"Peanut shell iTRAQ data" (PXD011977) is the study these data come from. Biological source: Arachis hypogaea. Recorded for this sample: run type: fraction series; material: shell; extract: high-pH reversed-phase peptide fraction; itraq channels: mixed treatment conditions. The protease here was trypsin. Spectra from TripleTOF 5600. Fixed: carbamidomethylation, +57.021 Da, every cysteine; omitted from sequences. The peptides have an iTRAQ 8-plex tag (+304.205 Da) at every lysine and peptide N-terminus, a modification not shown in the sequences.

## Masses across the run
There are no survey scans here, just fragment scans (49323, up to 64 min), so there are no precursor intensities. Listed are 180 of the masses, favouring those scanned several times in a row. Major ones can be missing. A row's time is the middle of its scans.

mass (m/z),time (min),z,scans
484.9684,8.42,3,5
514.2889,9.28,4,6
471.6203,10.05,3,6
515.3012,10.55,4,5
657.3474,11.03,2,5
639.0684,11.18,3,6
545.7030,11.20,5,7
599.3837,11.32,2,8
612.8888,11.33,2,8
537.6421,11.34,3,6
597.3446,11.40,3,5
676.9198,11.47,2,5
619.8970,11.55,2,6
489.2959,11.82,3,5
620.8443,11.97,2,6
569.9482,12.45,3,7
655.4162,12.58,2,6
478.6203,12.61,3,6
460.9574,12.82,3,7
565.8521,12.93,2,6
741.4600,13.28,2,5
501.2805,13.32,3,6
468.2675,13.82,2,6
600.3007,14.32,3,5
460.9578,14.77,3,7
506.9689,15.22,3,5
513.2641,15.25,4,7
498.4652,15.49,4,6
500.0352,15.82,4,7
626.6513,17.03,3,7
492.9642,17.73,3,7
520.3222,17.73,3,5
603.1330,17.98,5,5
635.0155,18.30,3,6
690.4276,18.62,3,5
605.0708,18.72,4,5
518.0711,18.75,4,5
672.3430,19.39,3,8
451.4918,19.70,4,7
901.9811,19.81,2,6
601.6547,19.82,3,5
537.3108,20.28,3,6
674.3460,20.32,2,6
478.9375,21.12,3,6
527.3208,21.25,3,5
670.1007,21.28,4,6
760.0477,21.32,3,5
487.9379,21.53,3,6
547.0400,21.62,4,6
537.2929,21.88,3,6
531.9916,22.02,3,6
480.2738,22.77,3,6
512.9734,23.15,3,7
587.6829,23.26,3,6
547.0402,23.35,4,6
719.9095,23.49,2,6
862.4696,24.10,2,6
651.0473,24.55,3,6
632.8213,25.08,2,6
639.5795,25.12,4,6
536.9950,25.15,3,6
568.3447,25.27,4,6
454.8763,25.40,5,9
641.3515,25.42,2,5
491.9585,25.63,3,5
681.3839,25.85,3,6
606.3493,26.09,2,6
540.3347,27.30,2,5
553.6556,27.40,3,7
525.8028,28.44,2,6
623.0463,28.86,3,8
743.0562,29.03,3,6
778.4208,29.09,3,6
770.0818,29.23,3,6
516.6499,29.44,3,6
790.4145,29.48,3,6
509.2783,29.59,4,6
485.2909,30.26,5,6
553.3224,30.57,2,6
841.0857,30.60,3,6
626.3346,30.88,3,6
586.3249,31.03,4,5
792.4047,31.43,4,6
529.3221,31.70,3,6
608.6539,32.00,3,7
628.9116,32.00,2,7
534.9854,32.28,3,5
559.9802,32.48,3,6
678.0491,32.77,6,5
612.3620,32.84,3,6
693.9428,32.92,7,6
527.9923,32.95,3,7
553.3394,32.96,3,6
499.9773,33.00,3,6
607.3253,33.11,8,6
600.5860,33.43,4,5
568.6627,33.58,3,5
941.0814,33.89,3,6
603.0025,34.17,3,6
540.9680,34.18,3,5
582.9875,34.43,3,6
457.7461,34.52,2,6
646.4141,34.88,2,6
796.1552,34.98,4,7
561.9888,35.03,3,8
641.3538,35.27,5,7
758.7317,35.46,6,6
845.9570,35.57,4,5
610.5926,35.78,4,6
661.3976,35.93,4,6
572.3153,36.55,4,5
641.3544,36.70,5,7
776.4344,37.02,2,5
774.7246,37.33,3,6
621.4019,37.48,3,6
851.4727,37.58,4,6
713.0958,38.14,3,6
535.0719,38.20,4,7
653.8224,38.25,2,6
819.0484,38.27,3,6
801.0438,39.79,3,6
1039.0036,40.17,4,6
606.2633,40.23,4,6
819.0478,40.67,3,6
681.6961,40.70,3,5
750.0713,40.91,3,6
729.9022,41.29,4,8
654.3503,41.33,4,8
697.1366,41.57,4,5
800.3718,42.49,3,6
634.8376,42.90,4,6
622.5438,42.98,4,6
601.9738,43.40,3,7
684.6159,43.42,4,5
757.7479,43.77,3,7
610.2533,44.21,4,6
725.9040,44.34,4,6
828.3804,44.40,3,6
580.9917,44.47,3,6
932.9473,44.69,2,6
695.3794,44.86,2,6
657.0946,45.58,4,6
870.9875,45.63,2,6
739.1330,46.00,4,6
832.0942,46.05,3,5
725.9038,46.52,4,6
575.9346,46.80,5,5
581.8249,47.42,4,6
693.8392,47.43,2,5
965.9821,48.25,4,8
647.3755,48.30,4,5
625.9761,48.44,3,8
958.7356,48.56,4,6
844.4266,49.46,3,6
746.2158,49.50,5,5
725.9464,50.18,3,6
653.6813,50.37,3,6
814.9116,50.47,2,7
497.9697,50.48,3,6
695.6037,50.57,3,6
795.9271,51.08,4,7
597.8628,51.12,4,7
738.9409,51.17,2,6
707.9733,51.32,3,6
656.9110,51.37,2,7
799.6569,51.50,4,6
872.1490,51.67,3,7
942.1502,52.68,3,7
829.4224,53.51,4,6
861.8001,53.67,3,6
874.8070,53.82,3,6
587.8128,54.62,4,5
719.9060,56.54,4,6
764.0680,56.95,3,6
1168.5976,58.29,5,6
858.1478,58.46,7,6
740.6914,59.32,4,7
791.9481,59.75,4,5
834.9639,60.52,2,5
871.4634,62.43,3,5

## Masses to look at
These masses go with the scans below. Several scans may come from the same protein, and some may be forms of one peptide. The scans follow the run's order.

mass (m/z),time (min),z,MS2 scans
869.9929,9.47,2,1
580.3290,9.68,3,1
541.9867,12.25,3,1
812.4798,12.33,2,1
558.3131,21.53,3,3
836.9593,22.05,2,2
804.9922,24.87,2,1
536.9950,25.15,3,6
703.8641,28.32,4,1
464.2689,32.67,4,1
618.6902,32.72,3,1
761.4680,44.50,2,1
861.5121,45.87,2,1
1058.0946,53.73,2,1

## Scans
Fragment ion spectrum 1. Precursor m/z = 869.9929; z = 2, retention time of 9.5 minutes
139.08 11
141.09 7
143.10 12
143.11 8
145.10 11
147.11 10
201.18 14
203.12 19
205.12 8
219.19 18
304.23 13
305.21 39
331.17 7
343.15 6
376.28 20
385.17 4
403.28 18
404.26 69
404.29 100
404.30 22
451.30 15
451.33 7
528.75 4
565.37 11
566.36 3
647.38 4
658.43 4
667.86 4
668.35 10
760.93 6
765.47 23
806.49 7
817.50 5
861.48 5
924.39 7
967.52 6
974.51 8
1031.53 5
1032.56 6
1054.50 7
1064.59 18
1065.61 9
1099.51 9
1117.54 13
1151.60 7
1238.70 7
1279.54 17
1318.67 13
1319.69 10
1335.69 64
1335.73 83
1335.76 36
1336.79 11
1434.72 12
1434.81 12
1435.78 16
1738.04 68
Identified fragments: 565.37 = y2 +NK | 765.47 = y4 +SL | 967.52 = y6 +SD | 1064.59 = y7 +P | 1151.60 = y8 +S | 1335.69 = y10 +PS | 668.35 = y10^2+ | 404.29 = b1 +V | 974.51 = b7 | 1318.67 = y10-NH3 | 376.28 = a1 | 861.48 = precursor-NH3^2+ | 305.21 = whole tag
Assignment: VPSSPSDSLNK 0.99

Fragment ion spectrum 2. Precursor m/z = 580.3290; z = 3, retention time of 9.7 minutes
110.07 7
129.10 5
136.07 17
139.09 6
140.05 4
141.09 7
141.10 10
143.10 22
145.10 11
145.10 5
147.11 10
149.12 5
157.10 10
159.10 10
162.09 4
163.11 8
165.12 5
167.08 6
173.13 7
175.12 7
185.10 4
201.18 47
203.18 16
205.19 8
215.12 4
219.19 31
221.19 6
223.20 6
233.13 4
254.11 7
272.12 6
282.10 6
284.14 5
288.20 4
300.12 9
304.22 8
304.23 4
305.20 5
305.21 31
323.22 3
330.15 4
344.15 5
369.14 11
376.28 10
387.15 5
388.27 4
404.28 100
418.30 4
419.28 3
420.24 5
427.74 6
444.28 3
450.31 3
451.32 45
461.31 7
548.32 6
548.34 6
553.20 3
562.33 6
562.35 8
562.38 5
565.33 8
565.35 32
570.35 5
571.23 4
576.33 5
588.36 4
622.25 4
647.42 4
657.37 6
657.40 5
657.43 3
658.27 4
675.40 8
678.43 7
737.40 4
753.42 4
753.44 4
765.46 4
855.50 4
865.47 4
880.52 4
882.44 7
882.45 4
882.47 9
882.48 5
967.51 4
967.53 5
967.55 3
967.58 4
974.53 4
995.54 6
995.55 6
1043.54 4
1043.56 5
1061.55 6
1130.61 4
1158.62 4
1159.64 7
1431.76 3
The same neutral mass as scan 1, at another charge and at about the same time. Recurring here: that scan's b1, y2, y4 and y6.
Identified fragments: 451.32 = y1 +K | 565.35 = y2 +N | 678.43 = y3 +L | 765.46 = y4 +S | 880.52 = y5 +D | 967.53 = y6 +S | 404.28 = b1 +V | 588.36 = b3 +PS | 675.40 = b4 +S | 1061.55 = b8 | 548.34 = y2-NH3 | 570.35 = b3-H2O | 657.40 = b4-H2O | 1043.54 = b8-H2O | 376.28 = a1 | 254.11 = internal PSS-H2O | 272.12 = internal PSS | 387.15 = internal SPSD | 571.23 = internal PSSPSD | 305.21 = whole tag
Assignment: VPSSPSDSLNK 0.99

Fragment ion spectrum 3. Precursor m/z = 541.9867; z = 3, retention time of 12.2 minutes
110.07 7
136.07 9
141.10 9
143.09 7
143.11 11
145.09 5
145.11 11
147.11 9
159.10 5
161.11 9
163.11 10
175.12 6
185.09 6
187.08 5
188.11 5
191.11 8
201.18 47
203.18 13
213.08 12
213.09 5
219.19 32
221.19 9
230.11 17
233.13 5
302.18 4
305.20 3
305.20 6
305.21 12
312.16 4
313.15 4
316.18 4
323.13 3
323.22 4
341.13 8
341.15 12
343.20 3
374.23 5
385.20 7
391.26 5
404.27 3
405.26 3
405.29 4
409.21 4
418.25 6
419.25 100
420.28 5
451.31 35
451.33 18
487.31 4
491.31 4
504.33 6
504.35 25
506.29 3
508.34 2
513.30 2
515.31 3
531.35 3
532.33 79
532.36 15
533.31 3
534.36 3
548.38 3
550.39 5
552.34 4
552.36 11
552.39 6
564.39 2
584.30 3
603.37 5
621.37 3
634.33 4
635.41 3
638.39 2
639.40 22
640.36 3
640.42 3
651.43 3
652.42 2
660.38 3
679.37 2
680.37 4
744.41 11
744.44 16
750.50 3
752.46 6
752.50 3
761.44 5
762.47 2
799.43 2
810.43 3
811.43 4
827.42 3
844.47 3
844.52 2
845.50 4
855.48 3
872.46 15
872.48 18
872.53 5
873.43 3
Identified fragments: 451.31 = y1 +K | 552.36 = y2 +T | 639.40 = y3 +S | 752.46 = y4 +I | 419.25 = b1 +N | 532.33 = b2 +L | 744.41 = b4 +PD | 872.48 = b5 +Q | 534.36 = y2-H2O | 515.31 = b2-NH3 | 391.26 = a1 | 504.33 = a2 | 844.47 = a5
Assignment: NLPDQISTK 0.99

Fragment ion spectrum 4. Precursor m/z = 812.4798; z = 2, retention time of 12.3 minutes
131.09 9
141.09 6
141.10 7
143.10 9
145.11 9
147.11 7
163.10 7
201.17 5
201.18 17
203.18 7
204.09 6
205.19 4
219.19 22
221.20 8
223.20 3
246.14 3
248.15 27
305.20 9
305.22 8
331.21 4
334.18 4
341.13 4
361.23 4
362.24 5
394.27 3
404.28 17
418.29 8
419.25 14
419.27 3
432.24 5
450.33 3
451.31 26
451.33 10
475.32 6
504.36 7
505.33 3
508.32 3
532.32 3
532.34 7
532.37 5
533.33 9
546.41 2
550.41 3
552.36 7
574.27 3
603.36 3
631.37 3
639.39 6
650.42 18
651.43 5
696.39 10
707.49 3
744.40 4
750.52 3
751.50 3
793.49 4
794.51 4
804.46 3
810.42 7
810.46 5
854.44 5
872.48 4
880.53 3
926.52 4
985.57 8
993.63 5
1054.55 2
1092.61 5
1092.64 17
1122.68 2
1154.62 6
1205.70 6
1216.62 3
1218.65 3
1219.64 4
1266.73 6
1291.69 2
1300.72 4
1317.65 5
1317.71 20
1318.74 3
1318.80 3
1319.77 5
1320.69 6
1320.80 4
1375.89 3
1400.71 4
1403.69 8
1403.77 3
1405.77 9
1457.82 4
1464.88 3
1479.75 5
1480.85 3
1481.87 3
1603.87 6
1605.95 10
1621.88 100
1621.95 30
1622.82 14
The same neutral mass as scan 3, at another charge and at about the same time. Recurring here: that scan's b1, b2, b4, b5, y1, y2 and y3.
Identified fragments: 451.31 = y1 +K | 552.36 = y2 +T | 639.39 = y3 +S | 880.53 = y5 +QI | 1092.61 = y7 +PD | 1205.70 = y8 +L | 603.36 = y8^2+ | 419.25 = b1 +N | 532.34 = b2 +L | 744.40 = b4 +PD | 872.48 = b5 +Q | 985.57 = b6 +I
Assignment: NLPDQISTK 0.90

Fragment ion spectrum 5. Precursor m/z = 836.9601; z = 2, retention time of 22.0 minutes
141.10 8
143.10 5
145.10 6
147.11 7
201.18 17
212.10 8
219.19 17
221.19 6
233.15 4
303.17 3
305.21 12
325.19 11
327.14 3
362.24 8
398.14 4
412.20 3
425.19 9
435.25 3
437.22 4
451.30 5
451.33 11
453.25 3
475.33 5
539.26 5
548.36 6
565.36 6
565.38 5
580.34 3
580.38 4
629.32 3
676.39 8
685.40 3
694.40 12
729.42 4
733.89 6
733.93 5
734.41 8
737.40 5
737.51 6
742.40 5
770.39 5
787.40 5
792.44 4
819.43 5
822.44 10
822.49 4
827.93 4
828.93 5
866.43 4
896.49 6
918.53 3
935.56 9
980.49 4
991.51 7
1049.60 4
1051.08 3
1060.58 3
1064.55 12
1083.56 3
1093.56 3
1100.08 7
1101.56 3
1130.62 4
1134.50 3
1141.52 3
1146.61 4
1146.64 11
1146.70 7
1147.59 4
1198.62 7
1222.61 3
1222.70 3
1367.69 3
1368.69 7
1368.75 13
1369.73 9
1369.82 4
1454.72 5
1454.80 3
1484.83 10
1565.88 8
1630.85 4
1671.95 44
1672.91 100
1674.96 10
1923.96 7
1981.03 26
Identified fragments: 451.33 = y1 +K | 1198.62 = y7 | 362.24 = b1 +G | 475.33 = b2 +I | 737.40 = b4 +MM | 866.43 = b5 +E | 980.49 = b6 +N | 1093.56 = b7 +I | 1222.61 = b8 +E | 918.53 = y5-H2O
Assignment: GIMMENIEK 0.90

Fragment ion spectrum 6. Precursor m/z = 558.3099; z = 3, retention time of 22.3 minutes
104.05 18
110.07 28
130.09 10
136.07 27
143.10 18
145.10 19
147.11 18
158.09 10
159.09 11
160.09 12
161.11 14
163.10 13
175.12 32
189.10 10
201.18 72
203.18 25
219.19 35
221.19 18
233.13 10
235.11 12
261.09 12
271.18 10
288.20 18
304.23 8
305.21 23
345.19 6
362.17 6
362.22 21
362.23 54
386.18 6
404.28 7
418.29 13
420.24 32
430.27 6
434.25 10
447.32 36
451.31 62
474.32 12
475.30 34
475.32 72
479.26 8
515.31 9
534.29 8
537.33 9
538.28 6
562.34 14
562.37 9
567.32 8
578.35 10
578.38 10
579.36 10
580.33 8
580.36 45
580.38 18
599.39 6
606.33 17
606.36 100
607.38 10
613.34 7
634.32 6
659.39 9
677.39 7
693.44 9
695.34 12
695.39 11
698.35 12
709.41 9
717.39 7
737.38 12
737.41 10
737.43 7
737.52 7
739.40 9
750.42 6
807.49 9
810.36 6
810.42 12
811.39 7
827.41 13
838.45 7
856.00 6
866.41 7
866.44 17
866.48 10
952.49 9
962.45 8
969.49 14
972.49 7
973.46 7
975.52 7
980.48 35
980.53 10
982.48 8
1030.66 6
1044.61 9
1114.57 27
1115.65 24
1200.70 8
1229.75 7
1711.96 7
The same neutral mass as scan 5, in a different charge state and at about the same time. Recurring here: that scan's b1, b2, b4, b5 and b6.
Identified fragments: 451.31 = y1 +K | 580.36 = y2 +E | 693.44 = y3 +I | 807.49 = y4 +N | 534.29 = y6^2+ +ME | 362.23 = b1 +G | 475.32 = b2 +I | 606.36 = b3 +M | 737.41 = b4 +M | 866.44 = b5 +E | 980.48 = b6 +N | 562.34 = y2-H2O | 447.32 = a2 | 578.35 = a3 | 709.41 = a4 | 838.45 = a5 | 952.49 = a6 | 104.05 = imm M | 305.21 = whole tag
Assignment: GIMMENIEK 0.99

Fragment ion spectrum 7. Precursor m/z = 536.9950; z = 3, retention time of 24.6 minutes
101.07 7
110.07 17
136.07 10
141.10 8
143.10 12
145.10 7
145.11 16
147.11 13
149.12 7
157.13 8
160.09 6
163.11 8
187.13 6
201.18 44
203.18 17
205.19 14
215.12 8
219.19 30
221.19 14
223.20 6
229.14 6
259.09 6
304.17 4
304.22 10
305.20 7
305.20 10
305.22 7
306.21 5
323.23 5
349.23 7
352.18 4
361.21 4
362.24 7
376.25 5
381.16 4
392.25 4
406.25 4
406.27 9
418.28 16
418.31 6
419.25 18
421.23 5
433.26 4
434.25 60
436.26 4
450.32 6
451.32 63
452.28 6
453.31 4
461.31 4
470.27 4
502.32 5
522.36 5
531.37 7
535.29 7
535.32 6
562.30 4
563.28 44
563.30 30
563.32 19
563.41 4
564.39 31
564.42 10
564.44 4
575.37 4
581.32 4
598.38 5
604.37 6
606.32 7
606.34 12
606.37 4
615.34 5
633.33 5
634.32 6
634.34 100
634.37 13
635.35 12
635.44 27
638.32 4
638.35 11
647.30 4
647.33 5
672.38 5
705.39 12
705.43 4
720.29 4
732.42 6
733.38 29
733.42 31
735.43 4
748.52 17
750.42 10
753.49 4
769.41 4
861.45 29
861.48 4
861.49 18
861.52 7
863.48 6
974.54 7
Identified fragments: 451.32 = y1 +K | 564.39 = y2 +L | 635.44 = y3 +A | 748.52 = y4 +L | 434.25 = b1 +E | 563.30 = b2 +E | 634.34 = b3 +A | 733.42 = b4 +V | 861.45 = b5 +Q | 974.54 = b6 +L | 406.27 = a1 | 535.29 = a2 | 606.34 = a3 | 101.07 = imm Q
Assignment: EEAVQLALK 0.99

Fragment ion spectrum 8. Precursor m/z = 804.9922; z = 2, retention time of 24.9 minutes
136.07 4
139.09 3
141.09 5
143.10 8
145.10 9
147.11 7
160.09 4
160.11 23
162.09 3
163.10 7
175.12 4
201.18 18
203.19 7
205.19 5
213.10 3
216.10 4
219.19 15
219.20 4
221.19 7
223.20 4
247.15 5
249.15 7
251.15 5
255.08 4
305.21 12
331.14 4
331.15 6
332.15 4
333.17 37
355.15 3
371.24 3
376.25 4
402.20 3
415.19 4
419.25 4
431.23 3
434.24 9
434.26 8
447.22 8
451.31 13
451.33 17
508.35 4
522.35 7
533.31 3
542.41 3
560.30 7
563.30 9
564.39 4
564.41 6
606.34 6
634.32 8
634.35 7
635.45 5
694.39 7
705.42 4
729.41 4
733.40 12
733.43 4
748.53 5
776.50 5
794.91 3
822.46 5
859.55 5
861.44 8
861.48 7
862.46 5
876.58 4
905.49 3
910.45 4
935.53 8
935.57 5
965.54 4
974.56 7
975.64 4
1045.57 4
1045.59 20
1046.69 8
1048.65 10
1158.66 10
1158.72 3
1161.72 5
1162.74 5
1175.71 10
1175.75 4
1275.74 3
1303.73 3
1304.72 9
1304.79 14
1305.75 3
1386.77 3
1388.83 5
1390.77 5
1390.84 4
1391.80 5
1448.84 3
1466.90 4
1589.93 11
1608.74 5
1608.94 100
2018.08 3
Same neutral mass as scan 7, in a different charge state and at about the same time. Recurring here: that scan's b2, b3, b4, b6, y1, y2, y3 and y4.
Identified fragments: 451.33 = y1 +K | 564.41 = y2 +L | 635.45 = y3 +A | 748.53 = y4 +L | 876.58 = y5 +Q | 975.64 = y6 +V | 1046.69 = y7 +A | 1175.75 = y8 +E | 434.26 = b1 +E | 563.30 = b2 +E | 634.32 = b3 +A | 733.40 = b4 +V | 861.48 = b5 +Q | 974.56 = b6 +L | 1045.59 = b7 +A | 1158.66 = b8 +L | 859.55 = y5-NH3 | 1158.72 = y8-NH3 | 606.34 = a3
Assignment: EEAVQLALK 0.99

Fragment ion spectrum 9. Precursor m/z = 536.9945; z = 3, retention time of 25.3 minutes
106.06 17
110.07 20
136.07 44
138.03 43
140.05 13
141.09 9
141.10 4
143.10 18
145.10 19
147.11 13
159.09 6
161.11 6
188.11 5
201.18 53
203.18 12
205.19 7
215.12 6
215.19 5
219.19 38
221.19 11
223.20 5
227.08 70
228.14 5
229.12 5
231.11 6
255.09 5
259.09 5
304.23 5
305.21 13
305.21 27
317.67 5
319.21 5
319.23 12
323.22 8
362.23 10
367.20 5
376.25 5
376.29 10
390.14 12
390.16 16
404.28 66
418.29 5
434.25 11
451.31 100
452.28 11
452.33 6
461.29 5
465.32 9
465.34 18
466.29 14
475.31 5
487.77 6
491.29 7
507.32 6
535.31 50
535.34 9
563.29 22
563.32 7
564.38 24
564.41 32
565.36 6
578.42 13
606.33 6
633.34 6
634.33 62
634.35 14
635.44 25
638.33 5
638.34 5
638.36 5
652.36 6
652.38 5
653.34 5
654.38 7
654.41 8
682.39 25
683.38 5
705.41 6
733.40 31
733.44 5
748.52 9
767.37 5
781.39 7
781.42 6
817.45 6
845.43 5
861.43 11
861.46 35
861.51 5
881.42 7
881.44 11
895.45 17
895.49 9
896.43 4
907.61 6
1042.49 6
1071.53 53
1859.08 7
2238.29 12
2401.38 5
The same precursor as scan 7. Recurring here: scan 7's b2, b3, b4, b5, y1, y2, y3 and y4.
Identified fragments: 451.31 = y1 +K | 564.41 = y2 +L | 635.44 = y3 +A | 748.52 = y4 +L | 434.25 = b1 +E | 563.29 = b2 +E | 634.33 = b3 +A | 733.40 = b4 +V | 861.46 = b5 +Q | 535.31 = a2 | 606.33 = a3 | 305.21 = whole tag
Assignment: EEAVQLALK 0.99

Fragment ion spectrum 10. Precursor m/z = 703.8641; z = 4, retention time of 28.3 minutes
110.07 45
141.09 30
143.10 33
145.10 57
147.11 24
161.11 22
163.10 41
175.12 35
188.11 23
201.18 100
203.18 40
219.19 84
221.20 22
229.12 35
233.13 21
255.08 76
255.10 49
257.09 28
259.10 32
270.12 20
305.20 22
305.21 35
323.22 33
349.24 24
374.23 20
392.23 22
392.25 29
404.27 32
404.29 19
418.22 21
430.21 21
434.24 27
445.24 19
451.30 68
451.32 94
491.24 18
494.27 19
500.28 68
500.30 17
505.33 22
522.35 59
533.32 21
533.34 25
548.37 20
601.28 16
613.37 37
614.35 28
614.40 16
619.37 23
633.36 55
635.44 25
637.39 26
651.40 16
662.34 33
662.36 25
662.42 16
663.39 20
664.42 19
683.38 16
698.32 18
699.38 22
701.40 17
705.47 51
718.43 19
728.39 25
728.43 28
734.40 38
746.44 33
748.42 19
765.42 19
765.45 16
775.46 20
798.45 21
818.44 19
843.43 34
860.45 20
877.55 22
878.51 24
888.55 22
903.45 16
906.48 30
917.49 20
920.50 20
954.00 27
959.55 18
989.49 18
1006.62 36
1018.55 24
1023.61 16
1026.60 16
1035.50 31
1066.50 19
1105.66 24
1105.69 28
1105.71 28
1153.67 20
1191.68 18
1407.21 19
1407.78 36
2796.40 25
Identified fragments: 500.28 = y4 | 613.37 = y5 +L | 728.39 = y6 +D | 843.43 = y7 +D | 989.49 = y16^2+ | 392.25 = b1 +S | 505.33 = b2 +L | 619.37 = b3 +N | 734.40 = b4 +D | 906.48 = b6 +TA | 110.07 = imm H | 305.21 = whole tag
Assignment: SLNDTAIIWRDENHDDLPVER 0.90

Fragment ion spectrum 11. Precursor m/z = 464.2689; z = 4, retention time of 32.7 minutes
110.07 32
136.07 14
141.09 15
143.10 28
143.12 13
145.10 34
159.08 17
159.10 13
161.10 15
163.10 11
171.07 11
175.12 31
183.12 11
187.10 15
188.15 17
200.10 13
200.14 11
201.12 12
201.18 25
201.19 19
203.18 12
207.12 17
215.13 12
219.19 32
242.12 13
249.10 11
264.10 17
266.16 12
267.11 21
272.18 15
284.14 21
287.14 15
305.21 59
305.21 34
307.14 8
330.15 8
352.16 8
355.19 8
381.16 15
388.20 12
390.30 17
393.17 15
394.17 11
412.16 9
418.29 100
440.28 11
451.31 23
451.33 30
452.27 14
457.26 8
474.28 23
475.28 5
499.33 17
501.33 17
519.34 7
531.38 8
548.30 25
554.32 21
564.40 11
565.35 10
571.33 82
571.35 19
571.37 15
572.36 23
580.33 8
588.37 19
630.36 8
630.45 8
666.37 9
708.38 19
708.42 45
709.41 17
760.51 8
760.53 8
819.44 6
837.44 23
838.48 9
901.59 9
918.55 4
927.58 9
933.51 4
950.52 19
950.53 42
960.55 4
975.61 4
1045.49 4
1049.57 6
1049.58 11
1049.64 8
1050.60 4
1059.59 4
Identified fragments: 175.12 = y1 +R | 474.28 = y3 +WI | 571.33 = y4 +P | 708.38 = y5 +H | 837.44 = y6 +E | 950.52 = y7 +L | 1049.58 = y8 +V | 418.29 = b1 +I | 519.34 = b2 +T | 457.26 = y3-NH3 | 501.33 = b2-H2O | 588.37 = b3-H2O | 390.30 = a1 | 110.07 = imm H | 305.21 = whole tag
Assignment: ITSAQVLEHPWIR 0.99

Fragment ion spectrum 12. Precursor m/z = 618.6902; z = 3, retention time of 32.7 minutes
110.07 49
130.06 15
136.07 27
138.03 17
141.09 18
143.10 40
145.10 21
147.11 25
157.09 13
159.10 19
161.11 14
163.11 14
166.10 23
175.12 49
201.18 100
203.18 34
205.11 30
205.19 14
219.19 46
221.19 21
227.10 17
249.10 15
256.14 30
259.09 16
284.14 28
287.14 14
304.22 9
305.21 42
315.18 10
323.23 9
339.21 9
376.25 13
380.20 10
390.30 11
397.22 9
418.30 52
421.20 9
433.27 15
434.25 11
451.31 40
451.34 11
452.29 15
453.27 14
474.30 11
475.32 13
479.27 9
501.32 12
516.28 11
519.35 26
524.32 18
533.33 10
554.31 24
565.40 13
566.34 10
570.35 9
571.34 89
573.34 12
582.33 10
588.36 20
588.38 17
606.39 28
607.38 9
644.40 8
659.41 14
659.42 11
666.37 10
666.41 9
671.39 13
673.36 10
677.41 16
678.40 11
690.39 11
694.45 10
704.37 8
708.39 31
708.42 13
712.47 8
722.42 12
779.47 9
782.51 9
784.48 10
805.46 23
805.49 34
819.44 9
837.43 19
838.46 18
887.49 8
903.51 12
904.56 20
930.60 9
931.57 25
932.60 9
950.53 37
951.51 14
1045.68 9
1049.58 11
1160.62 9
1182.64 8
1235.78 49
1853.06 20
The same neutral mass as scan 11, at another charge and at about the same time. Shared peaks include that scan's b1, b2, y1, y4, y5, y6, y7 and y8.
Identified fragments: 175.12 = y1 +R | 571.34 = y4 +PWI | 708.39 = y5 +H | 837.43 = y6 +E | 950.53 = y7 +L | 1049.58 = y8 +V | 418.30 = b1 +I | 519.35 = b2 +T | 606.39 = b3 +S | 677.41 = b4 +A | 904.56 = b6 +QV | 554.31 = y4-NH3 | 819.44 = y6-H2O | 1160.62 = y9-NH3 | 588.36 = b3-H2O | 659.41 = b4-H2O | 390.30 = a1 | 397.22 = internal PWI | 421.20 = internal HPW | 110.07 = imm H | 305.21 = whole tag
Assignment: ITSAQVLEHPWIR 0.99

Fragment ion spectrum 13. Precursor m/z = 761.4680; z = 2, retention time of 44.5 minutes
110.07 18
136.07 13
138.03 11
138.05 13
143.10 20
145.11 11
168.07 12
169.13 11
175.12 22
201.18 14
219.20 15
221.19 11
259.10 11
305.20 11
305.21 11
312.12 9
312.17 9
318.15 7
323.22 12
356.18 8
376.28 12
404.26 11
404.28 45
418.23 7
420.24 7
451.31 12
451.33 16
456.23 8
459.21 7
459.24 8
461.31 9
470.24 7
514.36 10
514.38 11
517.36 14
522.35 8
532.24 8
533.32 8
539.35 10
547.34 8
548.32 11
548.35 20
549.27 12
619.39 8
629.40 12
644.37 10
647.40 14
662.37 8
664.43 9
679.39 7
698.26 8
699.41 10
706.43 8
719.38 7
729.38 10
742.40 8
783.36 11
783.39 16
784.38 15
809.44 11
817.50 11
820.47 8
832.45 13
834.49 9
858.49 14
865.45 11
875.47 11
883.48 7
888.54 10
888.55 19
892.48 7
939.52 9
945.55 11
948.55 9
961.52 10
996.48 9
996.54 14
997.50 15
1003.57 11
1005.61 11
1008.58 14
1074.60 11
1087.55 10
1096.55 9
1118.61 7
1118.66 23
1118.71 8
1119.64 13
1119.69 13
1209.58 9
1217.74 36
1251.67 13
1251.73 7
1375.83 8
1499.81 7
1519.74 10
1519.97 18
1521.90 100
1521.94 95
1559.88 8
Identified fragments: 175.12 = y1 +R | 629.40 = y5 | 858.49 = y7 +TQ | 1118.66 = y9 +IF | 404.28 = b1 +V | 517.36 = b2 +I | 664.43 = b3 +F | 1008.58 = b6 +TQD | 376.28 = a1 | 305.21 = whole tag
Assignment: VIFTQDLIIR 0.60

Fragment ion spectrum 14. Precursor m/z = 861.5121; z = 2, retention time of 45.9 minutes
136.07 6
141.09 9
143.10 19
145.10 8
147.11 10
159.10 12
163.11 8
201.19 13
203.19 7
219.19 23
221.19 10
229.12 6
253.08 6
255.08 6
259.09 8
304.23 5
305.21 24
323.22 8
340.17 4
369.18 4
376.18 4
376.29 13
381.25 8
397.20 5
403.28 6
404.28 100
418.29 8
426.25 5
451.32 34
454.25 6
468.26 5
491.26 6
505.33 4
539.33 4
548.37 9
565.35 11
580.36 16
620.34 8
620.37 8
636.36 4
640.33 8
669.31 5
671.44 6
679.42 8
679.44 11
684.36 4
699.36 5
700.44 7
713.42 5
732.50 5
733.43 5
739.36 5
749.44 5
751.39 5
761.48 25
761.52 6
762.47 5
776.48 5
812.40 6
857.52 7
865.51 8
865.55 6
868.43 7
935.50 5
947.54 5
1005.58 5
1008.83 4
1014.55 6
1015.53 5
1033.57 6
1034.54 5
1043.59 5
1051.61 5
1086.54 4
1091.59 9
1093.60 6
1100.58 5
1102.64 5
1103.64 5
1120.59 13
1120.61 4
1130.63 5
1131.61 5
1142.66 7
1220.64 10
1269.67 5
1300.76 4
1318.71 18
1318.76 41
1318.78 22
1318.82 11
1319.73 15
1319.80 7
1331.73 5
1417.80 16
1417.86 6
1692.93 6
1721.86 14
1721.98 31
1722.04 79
Identified fragments: 451.32 = y1 +K | 580.36 = y2 +E | 679.44 = y3 +V | 865.51 = y4 +W | 1318.76 = y8 | 404.28 = b1 +V | 671.44 = b4 +PGL | 857.52 = b5 +W | 1043.59 = b6 +W | 1142.66 = b7 +V | 1033.57 = y5-H2O | 1300.76 = y8-H2O | 376.29 = a1
Assignment: VPGLWWVEK 0.99

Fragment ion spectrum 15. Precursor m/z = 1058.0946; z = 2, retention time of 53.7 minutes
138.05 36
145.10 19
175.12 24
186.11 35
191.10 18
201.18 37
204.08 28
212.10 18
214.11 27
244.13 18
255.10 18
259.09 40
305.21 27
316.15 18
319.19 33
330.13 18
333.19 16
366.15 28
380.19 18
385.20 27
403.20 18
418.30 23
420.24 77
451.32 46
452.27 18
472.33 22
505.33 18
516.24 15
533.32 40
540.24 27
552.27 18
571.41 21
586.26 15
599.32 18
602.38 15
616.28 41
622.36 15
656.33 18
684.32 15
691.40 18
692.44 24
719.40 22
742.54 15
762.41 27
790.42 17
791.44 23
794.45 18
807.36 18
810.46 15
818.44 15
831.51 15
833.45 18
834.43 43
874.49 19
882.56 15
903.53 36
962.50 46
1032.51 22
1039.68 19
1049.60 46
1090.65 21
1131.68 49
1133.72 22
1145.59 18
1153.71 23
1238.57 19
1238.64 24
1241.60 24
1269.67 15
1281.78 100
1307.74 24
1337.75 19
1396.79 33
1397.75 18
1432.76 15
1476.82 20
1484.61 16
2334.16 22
Identified fragments: 175.12 = y1 +R | 472.33 = y4 +ALL | 1039.68 = y10 | 1153.71 = y11 +N | 1281.78 = y12 +Q | 1396.79 = y13 +D | 420.24 = b1 +D | 533.32 = b2 +L | 719.40 = b3 +W | 834.43 = b4 +D | 962.50 = b5 +Q | 505.33 = a2 | 691.40 = a3 | 1049.60 = precursor-NH3^2+ | 305.21 = whole tag
Assignment: DLWDQNQGIAVVALLR 0.99

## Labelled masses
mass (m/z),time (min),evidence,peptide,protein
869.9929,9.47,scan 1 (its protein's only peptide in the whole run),VPSSPSDSLNK,Phytocyanin domain-containing protein (A0A445CWN5) (rests on one peptide)
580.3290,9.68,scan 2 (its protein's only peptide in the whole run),VPSSPSDSLNK,Phytocyanin domain-containing protein (A0A445CWN5) (rests on one peptide)
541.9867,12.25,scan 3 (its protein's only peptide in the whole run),NLPDQISTK,O-fucosyltransferase family protein (A0A444XBP1) (rests on one peptide)
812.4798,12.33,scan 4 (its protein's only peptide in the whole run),NLPDQISTK,O-fucosyltransferase family protein (A0A444XBP1) (rests on one peptide)
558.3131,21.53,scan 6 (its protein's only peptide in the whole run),GIMMENIEK,Vesicle-associated membrane protein (A0A445ECH1) (rests on one peptide)
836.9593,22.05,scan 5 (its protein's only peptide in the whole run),GIMMENIEK,Vesicle-associated membrane protein (A0A445ECH1) (rests on one peptide)
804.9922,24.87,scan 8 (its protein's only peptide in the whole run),EEAVQLALK,Proteasome subunit alpha type (A0A444ZK37) (rests on one peptide)
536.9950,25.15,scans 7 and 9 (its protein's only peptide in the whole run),EEAVQLALK,Proteasome subunit alpha type (A0A444ZK37) (rests on one peptide)
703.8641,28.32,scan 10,SLNDTAIIWRDENHDDLPVER,AMP-dependent synthetase/ligase domain-containing protein (A0A444X7B0)
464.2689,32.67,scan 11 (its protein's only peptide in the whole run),ITSAQVLEHPWIR,non-specific serine/threonine protein kinase (A0A444YF72) (rests on one peptide)
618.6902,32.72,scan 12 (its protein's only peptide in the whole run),ITSAQVLEHPWIR,non-specific serine/threonine protein kinase (A0A444YF72) (rests on one peptide)
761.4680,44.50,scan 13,VIFTQDLIIR (uncertain),"AMP-dependent synthetase/ligase domain-containing protein (A0A444X7B0), if the peptide is right"
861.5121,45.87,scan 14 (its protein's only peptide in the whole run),VPGLWWVEK,Phospholipase A1 (A0A445A4R0) (rests on one peptide)
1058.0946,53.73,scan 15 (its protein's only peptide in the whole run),DLWDQNQGIAVVALLR,Thioredoxin domain-containing protein (A0A445AR79) (rests on one peptide)